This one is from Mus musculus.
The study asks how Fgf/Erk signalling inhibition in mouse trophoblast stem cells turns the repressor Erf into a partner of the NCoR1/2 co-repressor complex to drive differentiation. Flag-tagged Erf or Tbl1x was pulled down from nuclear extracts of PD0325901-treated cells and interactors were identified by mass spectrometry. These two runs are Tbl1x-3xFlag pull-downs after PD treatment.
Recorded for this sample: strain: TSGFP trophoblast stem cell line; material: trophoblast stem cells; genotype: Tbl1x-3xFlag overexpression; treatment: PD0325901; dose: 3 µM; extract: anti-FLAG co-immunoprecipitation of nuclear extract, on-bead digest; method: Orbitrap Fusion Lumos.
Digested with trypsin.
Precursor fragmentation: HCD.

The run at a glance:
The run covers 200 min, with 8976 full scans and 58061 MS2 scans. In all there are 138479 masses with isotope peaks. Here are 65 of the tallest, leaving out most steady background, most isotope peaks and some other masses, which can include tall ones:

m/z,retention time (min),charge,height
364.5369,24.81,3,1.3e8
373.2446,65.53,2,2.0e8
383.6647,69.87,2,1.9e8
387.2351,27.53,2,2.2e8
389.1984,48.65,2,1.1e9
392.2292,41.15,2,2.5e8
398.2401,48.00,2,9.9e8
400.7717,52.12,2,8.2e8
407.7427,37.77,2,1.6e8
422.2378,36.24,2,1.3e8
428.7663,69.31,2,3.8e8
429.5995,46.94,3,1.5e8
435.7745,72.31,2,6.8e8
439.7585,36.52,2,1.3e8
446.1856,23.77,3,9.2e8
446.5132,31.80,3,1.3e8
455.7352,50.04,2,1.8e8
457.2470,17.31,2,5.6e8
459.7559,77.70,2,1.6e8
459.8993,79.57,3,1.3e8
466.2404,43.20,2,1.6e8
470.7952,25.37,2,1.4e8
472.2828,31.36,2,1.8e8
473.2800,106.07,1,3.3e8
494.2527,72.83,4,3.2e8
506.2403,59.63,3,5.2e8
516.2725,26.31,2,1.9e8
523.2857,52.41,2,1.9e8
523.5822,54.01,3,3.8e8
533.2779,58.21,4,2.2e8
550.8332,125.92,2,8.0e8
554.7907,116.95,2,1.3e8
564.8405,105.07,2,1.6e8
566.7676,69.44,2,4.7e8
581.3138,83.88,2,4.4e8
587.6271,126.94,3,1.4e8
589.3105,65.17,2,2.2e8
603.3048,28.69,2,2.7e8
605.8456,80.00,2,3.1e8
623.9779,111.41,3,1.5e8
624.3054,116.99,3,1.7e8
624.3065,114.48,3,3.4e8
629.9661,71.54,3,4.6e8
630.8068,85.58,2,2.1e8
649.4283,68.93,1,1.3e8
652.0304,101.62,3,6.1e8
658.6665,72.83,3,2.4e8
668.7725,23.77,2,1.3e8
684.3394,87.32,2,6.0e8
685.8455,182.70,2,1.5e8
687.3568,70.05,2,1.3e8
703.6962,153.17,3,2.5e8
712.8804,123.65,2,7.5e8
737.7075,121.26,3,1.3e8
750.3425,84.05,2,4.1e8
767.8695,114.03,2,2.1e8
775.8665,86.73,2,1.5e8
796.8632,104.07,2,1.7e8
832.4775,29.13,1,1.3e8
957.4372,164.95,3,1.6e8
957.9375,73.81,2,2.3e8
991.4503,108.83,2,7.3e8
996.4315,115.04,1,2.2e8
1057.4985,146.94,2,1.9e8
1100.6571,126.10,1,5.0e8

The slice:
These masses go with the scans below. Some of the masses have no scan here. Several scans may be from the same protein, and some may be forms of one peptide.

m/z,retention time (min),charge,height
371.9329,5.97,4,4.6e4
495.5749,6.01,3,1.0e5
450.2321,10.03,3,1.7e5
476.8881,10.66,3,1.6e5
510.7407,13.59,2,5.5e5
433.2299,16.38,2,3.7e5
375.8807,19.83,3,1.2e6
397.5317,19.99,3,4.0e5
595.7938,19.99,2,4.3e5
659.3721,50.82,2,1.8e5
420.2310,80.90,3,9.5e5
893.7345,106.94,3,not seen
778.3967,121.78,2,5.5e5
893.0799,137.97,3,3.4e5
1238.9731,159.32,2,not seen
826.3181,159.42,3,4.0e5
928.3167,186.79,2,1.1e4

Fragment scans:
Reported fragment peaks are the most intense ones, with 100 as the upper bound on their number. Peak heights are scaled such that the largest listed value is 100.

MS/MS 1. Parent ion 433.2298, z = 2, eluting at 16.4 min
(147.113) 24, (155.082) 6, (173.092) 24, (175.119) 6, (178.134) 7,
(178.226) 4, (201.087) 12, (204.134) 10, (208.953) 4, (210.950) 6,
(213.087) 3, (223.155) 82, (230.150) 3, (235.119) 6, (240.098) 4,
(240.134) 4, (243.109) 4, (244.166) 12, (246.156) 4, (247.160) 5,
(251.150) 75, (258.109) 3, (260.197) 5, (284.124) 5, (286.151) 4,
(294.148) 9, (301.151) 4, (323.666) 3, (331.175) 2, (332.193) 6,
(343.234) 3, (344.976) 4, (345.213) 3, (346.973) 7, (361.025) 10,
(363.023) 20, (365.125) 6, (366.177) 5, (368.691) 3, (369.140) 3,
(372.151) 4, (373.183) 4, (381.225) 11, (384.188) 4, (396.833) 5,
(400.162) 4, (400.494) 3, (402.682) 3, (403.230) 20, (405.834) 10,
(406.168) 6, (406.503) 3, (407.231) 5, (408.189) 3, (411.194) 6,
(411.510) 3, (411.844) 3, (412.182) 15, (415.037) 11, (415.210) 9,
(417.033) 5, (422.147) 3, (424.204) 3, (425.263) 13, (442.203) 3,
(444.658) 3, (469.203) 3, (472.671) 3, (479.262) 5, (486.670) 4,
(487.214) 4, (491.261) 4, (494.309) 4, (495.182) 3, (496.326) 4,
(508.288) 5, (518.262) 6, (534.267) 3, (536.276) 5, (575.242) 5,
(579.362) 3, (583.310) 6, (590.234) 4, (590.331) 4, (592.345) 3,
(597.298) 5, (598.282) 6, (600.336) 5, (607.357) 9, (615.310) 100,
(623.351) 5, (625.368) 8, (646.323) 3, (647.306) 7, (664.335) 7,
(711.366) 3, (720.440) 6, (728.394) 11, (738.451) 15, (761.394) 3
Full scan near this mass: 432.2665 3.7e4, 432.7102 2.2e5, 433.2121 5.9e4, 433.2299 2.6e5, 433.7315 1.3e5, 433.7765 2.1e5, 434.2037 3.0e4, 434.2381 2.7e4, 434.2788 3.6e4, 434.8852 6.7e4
Fragment matches:
y1 147.113
y2 204.134
y3 332.193
y4 403.230
y5 518.262
y6 615.310
y7 728.394
b2 251.150
b5 534.267
y6-18 597.298
y6-17 598.282
y7-17 711.366
a2 223.155
int(PD) 213.087
int(PDA) 284.124
int(DAQG) 372.151
int(PDAQ) 412.182
int(PDAQG) 469.203
Possible sequences: {"HLPDAQGK": "99%"}
Protein: Zinc finger protein 830 (Znf830, Q8R1N0)

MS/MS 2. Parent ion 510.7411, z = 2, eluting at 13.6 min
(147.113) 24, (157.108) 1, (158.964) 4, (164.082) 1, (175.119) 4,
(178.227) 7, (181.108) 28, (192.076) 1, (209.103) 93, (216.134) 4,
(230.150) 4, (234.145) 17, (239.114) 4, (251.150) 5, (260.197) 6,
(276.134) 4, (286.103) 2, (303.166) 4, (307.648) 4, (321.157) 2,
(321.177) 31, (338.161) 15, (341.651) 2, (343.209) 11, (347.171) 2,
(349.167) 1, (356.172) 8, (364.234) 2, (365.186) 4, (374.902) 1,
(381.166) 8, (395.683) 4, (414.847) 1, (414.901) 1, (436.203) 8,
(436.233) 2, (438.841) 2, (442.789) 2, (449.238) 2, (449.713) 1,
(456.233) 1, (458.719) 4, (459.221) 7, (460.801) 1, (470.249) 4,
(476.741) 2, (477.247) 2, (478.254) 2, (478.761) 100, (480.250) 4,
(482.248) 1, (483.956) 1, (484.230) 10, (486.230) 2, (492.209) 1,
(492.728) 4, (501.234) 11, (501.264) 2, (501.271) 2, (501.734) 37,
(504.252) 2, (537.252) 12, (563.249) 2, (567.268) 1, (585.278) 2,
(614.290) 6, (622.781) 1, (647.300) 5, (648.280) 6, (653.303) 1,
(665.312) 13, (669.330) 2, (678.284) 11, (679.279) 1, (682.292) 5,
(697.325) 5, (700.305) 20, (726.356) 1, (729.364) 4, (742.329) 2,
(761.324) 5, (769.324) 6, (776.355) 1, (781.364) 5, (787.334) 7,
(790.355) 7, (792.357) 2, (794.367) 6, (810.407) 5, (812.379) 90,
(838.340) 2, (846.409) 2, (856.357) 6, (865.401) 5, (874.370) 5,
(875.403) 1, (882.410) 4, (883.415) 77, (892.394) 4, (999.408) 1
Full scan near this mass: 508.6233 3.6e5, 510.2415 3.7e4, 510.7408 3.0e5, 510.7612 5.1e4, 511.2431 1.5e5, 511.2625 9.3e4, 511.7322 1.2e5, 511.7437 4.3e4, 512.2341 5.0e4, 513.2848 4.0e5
Fragment matches:
y1 147.113
y2 234.145
y3 321.177
y4 436.203
y5 537.252
y6 665.312
y7 812.379
y8 883.415
b2 209.103
b3 356.172
b4 484.230
b5 585.278
b6 700.305
b7 787.334
b8 874.370
y2-18 216.134
y3-18 303.166
y6-18 647.300
y6-17 648.280
y7-18 794.367
y8-18 865.401
b3-18 338.161
b5-18 567.268
b6-18 682.292
b6-18^2 341.651
b7-18 769.324
b8-18 856.357
a2 181.108
a4 456.233
p-18^2 501.734
int(FQ) 276.134
int(AFQ) 347.171
int(FQTD) 492.209
Possible sequences: {"HAFQTDSSK": "99%"}
Protein: Tyrosine-protein phosphatase non-receptor type 13 (Ptpn13, Q64512)

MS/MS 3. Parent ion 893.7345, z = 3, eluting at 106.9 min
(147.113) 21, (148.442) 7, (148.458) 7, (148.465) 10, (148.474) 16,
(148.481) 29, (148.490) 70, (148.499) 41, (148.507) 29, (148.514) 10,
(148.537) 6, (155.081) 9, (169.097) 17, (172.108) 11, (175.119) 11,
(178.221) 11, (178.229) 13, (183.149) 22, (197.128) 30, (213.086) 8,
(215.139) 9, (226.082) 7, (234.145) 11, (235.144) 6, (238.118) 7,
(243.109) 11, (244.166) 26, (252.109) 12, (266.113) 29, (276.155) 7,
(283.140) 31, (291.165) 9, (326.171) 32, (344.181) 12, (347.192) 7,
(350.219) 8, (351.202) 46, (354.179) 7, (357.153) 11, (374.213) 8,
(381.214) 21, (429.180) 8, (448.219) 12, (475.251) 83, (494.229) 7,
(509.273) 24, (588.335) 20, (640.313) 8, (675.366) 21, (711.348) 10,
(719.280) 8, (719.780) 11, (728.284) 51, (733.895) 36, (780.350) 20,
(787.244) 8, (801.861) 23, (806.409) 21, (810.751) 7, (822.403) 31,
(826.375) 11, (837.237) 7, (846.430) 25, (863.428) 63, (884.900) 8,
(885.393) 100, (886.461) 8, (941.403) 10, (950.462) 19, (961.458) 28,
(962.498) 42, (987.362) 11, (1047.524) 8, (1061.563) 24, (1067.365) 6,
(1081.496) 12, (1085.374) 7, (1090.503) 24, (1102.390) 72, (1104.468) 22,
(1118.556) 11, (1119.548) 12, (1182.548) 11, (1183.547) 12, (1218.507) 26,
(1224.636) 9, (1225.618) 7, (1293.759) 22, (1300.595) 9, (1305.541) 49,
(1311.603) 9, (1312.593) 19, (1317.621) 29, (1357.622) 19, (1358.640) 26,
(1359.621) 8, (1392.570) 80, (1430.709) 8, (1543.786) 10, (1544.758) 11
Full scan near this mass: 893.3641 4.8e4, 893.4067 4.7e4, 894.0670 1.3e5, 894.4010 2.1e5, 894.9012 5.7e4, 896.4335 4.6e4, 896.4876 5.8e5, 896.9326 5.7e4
Fragment matches:
y1 147.113
y3 291.165
y5 475.251
y6 588.335
y7 675.366
y8 806.409
y9 863.428
y10 962.498
y11 1061.563
y12 1224.636
b2 252.109
b9 987.362
b10 1102.390
b14^2 728.284
b4-17^2 226.082
b10-17 1085.374
b14-18^2 719.280
int(PGQA) 354.179
b14-18^2+i 719.780
Possible sequences: {"NHESDSSTEDPGQAYVVGMSLPSSGK": "99%"}
Protein: Tyrosine-protein phosphatase non-receptor type 13 (Ptpn13, Q64512)
Further peaks fit a co-eluting peptide: QGPISSNYDDAMQFSK (2+, m/z 894.40): y2 234.145, b3 283.140, y3 381.214, y4 509.273, y5 640.313, y6 711.348, y7 826.375, y8 941.403, y9 1104.468, y10 1218.507, y11 1305.541, y12 1392.570

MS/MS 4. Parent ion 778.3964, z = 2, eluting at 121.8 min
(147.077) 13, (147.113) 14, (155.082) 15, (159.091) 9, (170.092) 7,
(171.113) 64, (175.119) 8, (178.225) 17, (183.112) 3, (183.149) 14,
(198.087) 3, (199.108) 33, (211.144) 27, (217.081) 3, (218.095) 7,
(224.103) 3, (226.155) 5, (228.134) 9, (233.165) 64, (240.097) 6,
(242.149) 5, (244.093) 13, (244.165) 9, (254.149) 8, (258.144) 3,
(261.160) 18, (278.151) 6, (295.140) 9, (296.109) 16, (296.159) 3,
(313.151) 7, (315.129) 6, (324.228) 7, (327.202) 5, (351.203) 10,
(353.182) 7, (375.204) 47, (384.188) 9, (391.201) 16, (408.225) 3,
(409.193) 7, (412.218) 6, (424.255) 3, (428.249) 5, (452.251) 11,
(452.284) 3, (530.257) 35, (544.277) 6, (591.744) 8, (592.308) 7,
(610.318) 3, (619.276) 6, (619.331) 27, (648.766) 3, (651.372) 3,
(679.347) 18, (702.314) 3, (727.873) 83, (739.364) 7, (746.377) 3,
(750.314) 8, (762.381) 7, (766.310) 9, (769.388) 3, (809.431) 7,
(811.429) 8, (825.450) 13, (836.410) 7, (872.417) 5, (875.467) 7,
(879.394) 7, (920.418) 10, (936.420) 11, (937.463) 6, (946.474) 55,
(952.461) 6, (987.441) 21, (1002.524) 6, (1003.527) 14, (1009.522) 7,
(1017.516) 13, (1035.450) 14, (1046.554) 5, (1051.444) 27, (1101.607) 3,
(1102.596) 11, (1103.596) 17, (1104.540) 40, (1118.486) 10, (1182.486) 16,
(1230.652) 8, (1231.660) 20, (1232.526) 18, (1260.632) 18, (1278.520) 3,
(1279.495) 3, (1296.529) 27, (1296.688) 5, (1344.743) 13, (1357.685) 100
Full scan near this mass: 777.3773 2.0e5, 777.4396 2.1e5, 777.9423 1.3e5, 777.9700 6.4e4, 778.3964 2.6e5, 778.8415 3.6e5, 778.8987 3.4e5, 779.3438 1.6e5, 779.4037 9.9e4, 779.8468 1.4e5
Fragment matches:
y1 147.113
y2 296.109
y3 409.193
y5 619.331
y8 946.474
y9 1017.516
y10 1104.540
y12 1260.632
y13 1357.685
y13^2 679.347
y14^2 727.873
b2 199.108
b3 296.159
b4 353.182
b5 452.251
b7 610.318
b10 937.463
b3-18 278.151
b7-18 592.308
a2 171.113
a5 424.255
p-18^2 769.388
int(PGV) 254.149
int(VSA) 258.144
int(PLL) 324.228
int(PPGV) 351.203
int(PGVSA) 412.218
int(PTEPLL) 651.372
Possible sequences: {"TPPGVSAPTEPLLC[Methylthio]K": "99%"}
Protein: RNA-binding motif, single-stranded-interacting protein 1 (Rbms1, Q91W59)

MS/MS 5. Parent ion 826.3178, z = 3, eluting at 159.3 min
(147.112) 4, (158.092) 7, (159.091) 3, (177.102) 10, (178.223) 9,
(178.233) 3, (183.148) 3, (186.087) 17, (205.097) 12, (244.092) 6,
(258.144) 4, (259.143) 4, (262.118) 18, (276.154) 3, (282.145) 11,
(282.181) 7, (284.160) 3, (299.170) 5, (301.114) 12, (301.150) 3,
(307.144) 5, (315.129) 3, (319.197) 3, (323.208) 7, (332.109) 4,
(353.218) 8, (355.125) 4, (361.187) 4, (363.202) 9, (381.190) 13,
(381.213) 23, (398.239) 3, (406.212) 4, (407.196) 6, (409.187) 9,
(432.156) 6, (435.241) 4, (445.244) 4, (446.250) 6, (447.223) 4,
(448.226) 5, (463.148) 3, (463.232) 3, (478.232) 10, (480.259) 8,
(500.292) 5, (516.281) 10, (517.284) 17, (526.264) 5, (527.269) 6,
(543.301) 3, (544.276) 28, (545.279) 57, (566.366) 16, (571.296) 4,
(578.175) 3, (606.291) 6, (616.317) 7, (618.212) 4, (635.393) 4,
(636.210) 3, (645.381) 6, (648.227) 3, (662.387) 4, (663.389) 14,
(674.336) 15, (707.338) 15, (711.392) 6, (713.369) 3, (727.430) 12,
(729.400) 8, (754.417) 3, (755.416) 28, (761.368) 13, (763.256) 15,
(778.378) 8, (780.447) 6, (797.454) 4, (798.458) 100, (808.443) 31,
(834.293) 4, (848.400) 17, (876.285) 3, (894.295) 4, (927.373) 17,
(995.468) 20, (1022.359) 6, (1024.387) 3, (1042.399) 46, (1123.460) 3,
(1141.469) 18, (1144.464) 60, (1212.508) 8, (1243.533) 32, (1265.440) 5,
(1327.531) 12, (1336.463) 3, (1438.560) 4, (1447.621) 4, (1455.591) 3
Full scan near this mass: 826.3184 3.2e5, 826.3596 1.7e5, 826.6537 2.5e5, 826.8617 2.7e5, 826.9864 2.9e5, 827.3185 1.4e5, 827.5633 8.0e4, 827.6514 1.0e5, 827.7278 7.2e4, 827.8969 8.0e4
Fragment matches:
y1 147.112
y2 276.154
y3 407.196
y4 478.232
y5 606.291
y6 707.338
y7 778.378
y8 927.373
y9 1042.399
y10 1141.469
y11 1212.508
y12 1327.531
y13 1455.591
b2 186.087
b3 301.114
b4 432.156
b6 648.227
b7 763.256
b8 894.295
b9 1022.359
b11 1265.440
y2-18 258.144
y9-18 1024.387
y10-18 1123.460
y13-17 1438.560
b8-18 876.285
a2 158.092
int(ATQ) 301.150
int(QDA) 315.129
int(SED) 332.109
int(DMSE) 463.148
Possible sequences: {"NADMSEDMQQDAVDC[Methylthio]ATQAMEK": "99%"}
Protein: Dynein light chain 2, cytoplasmic (Dynll2, Q9D0M5)

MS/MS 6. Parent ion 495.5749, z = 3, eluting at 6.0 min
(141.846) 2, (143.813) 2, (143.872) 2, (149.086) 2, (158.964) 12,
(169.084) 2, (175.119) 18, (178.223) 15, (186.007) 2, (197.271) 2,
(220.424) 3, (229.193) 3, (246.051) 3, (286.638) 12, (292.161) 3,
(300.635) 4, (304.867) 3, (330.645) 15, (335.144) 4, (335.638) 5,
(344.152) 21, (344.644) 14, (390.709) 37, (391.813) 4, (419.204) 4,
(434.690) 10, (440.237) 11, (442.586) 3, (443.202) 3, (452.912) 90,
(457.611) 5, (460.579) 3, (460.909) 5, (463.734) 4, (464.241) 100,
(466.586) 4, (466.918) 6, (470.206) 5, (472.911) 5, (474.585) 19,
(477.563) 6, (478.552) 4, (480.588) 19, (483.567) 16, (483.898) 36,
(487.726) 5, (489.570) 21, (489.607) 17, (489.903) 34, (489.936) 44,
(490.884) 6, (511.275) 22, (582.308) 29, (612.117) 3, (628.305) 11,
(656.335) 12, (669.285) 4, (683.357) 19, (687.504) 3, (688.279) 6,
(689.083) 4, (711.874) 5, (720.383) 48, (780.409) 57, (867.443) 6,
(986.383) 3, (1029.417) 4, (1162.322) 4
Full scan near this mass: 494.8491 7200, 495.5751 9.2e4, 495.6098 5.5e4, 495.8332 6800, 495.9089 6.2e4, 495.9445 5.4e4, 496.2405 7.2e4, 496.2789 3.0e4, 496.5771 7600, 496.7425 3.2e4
Fragment matches:
y1 175.119
y3 440.237
y4 511.275
y5 582.308
y6 683.357
y7 780.409
y7^2 390.709
y8 867.443
y11^2 628.305
y11^3 419.204
b9^2 487.726
b5-18^2 300.635
b6-17 688.279
b6-18^2 344.152
b6-17^2 344.644
b8-18^2 443.202
p-18^3 489.570
p-17^3 489.903
Possible sequences: {"QTHNHSPTAAQHR": "99%"}
Protein: BUD13 homolog (Bud13, Q8R149)

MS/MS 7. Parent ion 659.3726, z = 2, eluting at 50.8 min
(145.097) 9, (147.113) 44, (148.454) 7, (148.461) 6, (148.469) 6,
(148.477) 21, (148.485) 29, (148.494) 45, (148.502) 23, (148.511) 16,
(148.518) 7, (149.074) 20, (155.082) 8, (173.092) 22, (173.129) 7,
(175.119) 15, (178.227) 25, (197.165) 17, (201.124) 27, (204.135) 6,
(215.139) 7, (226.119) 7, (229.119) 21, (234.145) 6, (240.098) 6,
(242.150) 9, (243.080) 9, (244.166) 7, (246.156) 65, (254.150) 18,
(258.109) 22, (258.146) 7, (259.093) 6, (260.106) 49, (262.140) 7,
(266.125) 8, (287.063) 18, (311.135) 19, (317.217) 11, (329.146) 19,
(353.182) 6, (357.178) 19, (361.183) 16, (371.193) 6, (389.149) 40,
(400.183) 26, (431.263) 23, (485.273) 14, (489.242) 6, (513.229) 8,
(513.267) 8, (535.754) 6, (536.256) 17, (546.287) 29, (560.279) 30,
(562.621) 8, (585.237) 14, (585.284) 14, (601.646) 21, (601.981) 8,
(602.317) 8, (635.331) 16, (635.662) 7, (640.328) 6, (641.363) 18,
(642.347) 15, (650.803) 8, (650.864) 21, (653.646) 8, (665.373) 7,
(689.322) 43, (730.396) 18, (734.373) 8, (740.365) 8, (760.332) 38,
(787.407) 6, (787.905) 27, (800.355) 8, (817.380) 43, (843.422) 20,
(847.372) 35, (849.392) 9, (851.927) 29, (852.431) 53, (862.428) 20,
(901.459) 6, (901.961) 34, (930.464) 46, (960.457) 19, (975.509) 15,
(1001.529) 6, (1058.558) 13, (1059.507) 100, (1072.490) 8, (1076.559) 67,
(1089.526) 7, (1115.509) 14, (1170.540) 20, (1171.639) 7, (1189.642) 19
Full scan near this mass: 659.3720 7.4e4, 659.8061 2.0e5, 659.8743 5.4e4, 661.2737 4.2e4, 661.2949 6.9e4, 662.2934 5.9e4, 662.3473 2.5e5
Fragment matches:
y1 147.113
y3 317.217
y7 734.373
y8 862.428
y9 975.509
y10 1076.559
y11 1189.642
b9 1001.529
b10 1058.558
b11 1171.639
y6-18 602.317
p-17^2 650.864
Possible sequences: {"KITLQNTSDGIK": "90%"}
Protein: Tyrosine-protein phosphatase non-receptor type 13 (Ptpn13, Q64512)

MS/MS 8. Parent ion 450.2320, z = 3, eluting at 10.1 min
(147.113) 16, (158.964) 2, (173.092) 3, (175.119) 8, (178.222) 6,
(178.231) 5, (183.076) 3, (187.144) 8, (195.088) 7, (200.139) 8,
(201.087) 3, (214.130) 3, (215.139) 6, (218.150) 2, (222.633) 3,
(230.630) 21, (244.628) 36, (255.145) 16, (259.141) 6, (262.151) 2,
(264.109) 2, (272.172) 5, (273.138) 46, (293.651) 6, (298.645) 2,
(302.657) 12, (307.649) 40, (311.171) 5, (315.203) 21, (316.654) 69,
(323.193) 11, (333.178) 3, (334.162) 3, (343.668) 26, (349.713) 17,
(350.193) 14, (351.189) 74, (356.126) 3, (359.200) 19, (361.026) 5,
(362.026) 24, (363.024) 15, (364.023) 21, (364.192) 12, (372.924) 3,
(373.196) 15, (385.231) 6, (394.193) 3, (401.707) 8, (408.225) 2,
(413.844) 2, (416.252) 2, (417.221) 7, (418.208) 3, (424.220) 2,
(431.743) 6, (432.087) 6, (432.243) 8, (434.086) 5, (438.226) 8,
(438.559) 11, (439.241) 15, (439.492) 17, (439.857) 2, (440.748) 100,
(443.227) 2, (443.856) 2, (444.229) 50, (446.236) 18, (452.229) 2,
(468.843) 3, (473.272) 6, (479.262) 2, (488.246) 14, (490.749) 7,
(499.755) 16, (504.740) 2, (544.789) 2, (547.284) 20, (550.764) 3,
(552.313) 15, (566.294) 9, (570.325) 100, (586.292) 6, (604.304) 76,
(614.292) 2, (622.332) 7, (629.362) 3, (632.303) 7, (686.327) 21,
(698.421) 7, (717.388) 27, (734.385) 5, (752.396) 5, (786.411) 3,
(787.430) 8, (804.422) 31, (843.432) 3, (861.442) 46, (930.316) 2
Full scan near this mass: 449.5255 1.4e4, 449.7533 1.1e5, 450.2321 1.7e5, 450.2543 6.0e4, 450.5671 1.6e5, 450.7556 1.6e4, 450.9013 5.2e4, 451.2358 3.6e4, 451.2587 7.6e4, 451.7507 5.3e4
Fragment matches:
y1 175.119
y2 272.172
y3 359.200
y4 446.236
y5 547.284
y6 604.304
y6^2 302.657
y7 717.388
y8 804.422
y9 861.442
y10^2 499.755
b2 214.130
b3 351.189
b4 488.246
b4^2 244.628
b5^2 273.138
b6 632.303
b6^2 316.654
b7^2 373.196
b8^2 401.707
b9^2 452.229
y2-17 255.145
y6-18 586.292
y6-18^2 293.651
y7-18^2 350.193
y8-18 786.411
y9-18 843.432
y10-18^2 490.749
b3-18 333.178
b3-17 334.162
b6-18 614.292
b6-18^2 307.649
b7-18^2 364.192
b9-18^2 443.227
a3 323.193
p-18^3 444.229
int(GH) 195.088
Possible sequences: {"RGHHGSLGTSSPR": "99%"}
Protein: BUD13 homolog (Bud13, Q8R149)

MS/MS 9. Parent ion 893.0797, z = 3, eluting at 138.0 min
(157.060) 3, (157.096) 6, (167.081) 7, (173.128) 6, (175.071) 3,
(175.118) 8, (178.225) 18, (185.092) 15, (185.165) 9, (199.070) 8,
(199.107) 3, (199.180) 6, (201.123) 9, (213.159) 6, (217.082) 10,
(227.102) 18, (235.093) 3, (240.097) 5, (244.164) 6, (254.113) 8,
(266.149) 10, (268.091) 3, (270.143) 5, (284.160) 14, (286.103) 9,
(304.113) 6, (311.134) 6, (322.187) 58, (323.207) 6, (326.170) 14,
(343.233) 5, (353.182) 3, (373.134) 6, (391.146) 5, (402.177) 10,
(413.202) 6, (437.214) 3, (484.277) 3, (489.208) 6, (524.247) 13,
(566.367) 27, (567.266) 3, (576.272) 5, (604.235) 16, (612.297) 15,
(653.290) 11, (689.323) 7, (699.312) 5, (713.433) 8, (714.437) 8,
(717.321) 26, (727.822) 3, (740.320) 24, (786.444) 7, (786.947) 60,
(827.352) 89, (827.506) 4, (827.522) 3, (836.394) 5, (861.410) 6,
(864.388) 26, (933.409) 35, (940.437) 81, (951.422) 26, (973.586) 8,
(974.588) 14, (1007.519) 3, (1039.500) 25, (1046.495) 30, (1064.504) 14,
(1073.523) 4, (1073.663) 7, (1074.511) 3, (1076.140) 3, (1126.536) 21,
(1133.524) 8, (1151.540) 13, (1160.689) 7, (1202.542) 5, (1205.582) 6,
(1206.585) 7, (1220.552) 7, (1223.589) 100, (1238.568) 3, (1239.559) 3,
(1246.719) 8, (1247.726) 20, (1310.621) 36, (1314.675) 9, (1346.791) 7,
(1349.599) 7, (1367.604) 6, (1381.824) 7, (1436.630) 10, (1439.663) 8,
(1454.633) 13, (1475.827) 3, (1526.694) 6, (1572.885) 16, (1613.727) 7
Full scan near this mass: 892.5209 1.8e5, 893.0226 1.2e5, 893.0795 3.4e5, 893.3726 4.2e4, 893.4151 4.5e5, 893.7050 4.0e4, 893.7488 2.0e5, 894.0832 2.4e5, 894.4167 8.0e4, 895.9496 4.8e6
Fragment matches:
y1 175.118
y2 322.187
y3 437.214
y4 524.247
y5 653.290
y6 740.320
y7 827.352
y8 940.437
y9 1039.500
y10 1126.536
y11 1223.589
y11^2 612.297
y12 1310.621
y13 1439.663
y14 1526.694
y15 1613.727
b3 402.177
b4 489.208
b5 604.235
b6 717.321
b7 864.388
b8 951.422
b9 1064.504
b10 1151.540
b10^2 576.272
b11 1238.568
b12 1367.604
b13 1454.633
b13^2 727.822
y4-17^2 254.113
y11-18 1205.582
b6-18 699.312
b8-18 933.409
b9-18 1046.495
b10-18 1133.524
b10-18^2 567.266
b11-18 1220.552
b12-18 1349.599
b13-18 1436.630
a6 689.323
a7 836.394
int(SS-18) 157.060
int(SP-28) 157.096
int(SP-18) 167.081
int(SI-28) 173.128
int(SS) 175.071
int(SP) 185.092
int(VI-28) 185.165
int(SE-18) 199.070
int(SI) 201.123
int(VI) 213.159
int(SE) 217.082
int(PSV-18) 266.149
int(PSV) 284.160
int(SSE-18) 286.103
int(SSE) 304.113
int(SSES) 391.146
int(PSVIS) 484.277
y11-18+i 1206.585
Possible sequences: {"TYHSDIFSISSESPSVISSESDFR": "99%"}
Protein: Tyrosine-protein phosphatase non-receptor type 13 (Ptpn13, Q64512)

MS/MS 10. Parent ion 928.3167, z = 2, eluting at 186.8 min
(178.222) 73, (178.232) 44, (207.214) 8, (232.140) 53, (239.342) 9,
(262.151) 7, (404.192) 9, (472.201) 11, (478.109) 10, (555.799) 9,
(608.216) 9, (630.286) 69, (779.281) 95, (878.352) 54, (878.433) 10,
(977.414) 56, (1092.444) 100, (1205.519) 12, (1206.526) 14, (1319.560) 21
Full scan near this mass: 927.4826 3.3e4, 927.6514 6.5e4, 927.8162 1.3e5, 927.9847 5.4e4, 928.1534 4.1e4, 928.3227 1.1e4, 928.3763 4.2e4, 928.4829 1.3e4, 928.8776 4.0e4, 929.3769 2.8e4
Fragment matches: no assignments
Possible sequences: unidentified
Some peaks fit a peptide that may have been co-isolated: GVSGSC[Methylthio]NIDVVC[Methylthio]PEGDGR (2+, m/z 928.37): y2 232.140, y4 404.192, y6 630.286, y7 779.281, y8 878.352, y9 977.414, y10 1092.444

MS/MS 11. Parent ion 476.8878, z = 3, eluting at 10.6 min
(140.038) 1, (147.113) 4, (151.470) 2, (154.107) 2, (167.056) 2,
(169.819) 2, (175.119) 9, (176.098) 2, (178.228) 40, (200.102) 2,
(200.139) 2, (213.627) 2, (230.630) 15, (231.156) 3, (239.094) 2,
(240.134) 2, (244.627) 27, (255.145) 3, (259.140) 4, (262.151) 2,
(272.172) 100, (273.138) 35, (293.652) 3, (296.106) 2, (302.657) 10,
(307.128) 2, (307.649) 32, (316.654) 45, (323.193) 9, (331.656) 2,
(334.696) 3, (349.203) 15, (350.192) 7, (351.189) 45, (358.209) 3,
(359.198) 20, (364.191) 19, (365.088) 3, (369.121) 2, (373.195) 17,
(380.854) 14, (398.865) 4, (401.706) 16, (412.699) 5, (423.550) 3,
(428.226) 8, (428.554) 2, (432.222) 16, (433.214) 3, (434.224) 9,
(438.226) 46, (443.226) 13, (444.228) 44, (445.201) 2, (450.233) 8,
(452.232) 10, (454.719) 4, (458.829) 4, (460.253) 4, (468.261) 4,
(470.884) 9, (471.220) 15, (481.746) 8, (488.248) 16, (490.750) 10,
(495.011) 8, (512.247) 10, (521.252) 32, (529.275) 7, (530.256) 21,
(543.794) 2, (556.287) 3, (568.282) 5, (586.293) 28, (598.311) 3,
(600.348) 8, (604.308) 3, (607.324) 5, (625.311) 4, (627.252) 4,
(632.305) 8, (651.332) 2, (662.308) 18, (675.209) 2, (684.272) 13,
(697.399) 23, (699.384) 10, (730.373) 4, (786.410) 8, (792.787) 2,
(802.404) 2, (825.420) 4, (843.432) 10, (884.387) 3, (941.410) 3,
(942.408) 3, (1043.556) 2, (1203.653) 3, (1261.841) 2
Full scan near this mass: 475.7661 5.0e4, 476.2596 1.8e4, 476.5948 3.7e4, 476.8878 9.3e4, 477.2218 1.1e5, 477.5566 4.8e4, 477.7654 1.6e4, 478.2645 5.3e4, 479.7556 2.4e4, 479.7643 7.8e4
Relative to scan 8, the neutral mass is about 79.97 Da heavier. Shared peaks include that scan's b5^2, b6, b6^2, b7^2, b8^2, b9^2, y1 and y2. Moved by the same mass: that scan's y5 to 627.252, y6 to 684.272, y8 to 884.387, y9 to 941.410.
Fragment matches:
y1 175.119
y2 272.172
y5 627.252
y6 684.272
y8 884.387
y9 941.410
b3 351.189
b3^2 176.098
b4 488.248
b4^2 244.627
b5^2 273.138
b6 632.305
b6^2 316.654
b7^2 373.195
b8 802.404
b8^2 401.706
b9^2 452.232
y2-17 255.145
y4-98 428.226
y5-98 529.275
y6-98 586.293
y6-98^2 293.652
y7-98 699.384
y7-98^2 350.192
y8-98 786.410
y9-98 843.432
y10-98^2 490.750
b6-18^2 307.649
b7-18^2 364.191
b9-18^2 443.226
b11-98^2 530.256
a3 323.193
a4 460.253
a6 604.308
p-98^3 444.228
p-18^3 470.884
p-18^3+i 471.220
y9+i 942.408
Possible sequences: {"RGHHGSLGTSS[Phospho]PR": "70%", "RGHHGSLGTS[Phospho]SPR": "25%"}
Protein: BUD13 homolog (Bud13, Q8R149)

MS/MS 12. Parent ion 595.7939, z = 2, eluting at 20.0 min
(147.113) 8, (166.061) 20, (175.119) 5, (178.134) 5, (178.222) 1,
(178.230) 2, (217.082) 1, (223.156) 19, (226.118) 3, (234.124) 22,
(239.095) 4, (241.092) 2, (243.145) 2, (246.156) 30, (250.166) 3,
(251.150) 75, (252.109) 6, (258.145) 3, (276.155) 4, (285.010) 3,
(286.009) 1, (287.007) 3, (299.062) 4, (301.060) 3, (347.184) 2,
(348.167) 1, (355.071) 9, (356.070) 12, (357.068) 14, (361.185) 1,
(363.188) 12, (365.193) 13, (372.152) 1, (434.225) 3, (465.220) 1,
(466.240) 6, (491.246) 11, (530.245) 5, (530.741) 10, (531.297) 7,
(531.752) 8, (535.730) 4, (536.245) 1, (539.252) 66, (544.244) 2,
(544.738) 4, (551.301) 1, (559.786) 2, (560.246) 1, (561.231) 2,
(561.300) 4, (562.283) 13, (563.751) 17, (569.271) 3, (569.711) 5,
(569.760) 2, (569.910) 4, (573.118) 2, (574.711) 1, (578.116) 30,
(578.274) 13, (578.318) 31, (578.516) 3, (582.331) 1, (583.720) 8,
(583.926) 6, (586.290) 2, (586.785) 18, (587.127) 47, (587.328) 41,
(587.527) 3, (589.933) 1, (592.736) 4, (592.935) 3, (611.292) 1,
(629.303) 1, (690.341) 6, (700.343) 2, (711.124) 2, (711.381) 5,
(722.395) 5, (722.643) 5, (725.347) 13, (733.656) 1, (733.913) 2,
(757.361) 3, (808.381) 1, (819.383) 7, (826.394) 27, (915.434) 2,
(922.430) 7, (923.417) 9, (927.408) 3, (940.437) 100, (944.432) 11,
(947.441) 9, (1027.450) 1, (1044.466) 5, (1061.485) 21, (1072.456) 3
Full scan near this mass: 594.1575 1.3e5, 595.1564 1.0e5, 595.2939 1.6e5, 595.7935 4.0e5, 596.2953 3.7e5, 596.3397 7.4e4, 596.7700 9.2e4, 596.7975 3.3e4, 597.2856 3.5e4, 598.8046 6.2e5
Fragment matches:
y1 147.113
y2 276.155
y3 363.188
y4 434.225
y5 491.246
y6 562.283
y7 725.347
y8 826.394
y9 940.437
y10^2 539.252
b2 251.150
b3 365.193
b4 466.240
b5 629.303
b6 700.343
b7 757.361
b9 915.434
b10 1044.466
y2-18 258.145
y8-18 808.381
y9-18 922.430
y9-17 923.417
y10-18^2 530.245
y10-17^2 530.741
b3-18 347.184
b3-17 348.167
b5-18 611.292
b10-17 1027.450
a2 223.156
p-18^2 586.785
int(SE) 217.082
int(HN) 252.109
Possible sequences: {"LHNTYAGASEK": "99%"}
Protein: Tyrosine-protein phosphatase non-receptor type 13 (Ptpn13, Q64512)

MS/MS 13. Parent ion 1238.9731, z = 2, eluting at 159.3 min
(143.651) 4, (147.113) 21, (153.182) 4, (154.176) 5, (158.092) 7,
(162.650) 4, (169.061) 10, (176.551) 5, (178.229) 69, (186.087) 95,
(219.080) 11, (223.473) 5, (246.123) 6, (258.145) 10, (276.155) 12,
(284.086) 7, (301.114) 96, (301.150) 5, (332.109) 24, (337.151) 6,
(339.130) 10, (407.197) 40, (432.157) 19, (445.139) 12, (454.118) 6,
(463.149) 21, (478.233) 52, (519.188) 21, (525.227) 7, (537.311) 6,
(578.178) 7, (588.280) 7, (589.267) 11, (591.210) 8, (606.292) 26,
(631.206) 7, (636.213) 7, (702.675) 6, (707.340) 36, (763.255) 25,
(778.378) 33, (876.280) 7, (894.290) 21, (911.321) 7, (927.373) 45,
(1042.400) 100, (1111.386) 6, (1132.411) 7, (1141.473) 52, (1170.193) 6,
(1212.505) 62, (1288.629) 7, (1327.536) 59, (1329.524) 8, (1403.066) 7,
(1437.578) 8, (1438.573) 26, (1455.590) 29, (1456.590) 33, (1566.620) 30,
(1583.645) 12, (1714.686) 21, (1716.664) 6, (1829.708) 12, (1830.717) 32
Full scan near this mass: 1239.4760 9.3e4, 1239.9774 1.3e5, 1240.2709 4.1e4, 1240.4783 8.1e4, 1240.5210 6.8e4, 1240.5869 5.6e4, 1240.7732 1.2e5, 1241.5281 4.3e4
The same neutral mass as scan 5, at another charge and at about the same time. Shared peaks include scan 5's y6, y7, y8, y9, y10, y11, y12 and y13.
Fragment matches:
y1 147.113
y2 276.155
y3 407.197
y4 478.233
y5 606.292
y6 707.340
y7 778.378
y8 927.373
y9 1042.400
y10 1141.473
y11 1212.505
y12 1327.536
y13 1455.590
y14 1583.645
y15 1714.686
y16 1829.708
b2 186.087
b3 301.114
b4 432.157
b5 519.188
b7 763.255
b8 894.290
y2-18 258.145
y5-18 588.280
y5-17 589.267
y13-18 1437.578
y13-17 1438.573
y14-17 1566.620
b2-17 169.061
b3-17 284.086
b6-17 631.206
b8-18 876.280
b10-18 1132.411
a2 158.092
int(MS) 219.080
int(ATQ) 301.150
int(SED) 332.109
int(DMSE) 463.149
y13+i 1456.590
Possible sequences: {"NADMSEDMQQDAVDC[Methylthio]ATQAMEK": "99%"}
Protein: Dynein light chain 2, cytoplasmic (Dynll2, Q9D0M5)

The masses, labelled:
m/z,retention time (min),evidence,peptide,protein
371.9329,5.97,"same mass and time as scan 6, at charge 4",QTHNHSPTAAQHR,Bud13
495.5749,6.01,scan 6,QTHNHSPTAAQHR,Bud13
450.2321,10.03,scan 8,RGHHGSLGTSSPR,Bud13
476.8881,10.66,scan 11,RGHHGSLGTSS[Phospho]PR (site uncertain),Bud13
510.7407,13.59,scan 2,HAFQTDSSK,Ptpn13
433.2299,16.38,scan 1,HLPDAQGK,Znf830
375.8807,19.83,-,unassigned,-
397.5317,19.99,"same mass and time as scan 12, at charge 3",LHNTYAGASEK,Ptpn13
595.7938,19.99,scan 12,LHNTYAGASEK,Ptpn13
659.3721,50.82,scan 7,KITLQNTSDGIK,Ptpn13
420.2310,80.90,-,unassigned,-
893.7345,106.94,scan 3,NHESDSSTEDPGQAYVVGMSLPSSGK,Ptpn13
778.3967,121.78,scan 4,TPPGVSAPTEPLLC[Methylthio]K,Rbms1
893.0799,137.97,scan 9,TYHSDIFSISSESPSVISSESDFR,Ptpn13
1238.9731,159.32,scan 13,NADMSEDMQQDAVDC[Methylthio]ATQAMEK,Dynll2
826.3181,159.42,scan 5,NADMSEDMQQDAVDC[Methylthio]ATQAMEK,Dynll2
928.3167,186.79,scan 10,unassigned,-

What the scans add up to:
- Scans 2, 3, 7, 9 and 12: 5 peptides of Tyrosine-protein phosphatase non-receptor type 13 (Ptpn13, Q64512). These scans cover residues 401-424, 743-753, 825-845 and 1030-1055 of its 2453 residues.
- Scans 6, 8 and 11: 2 peptides of BUD13 homolog (Bud13, Q8R149). These scans cover residues 254-279 of its 637 residues.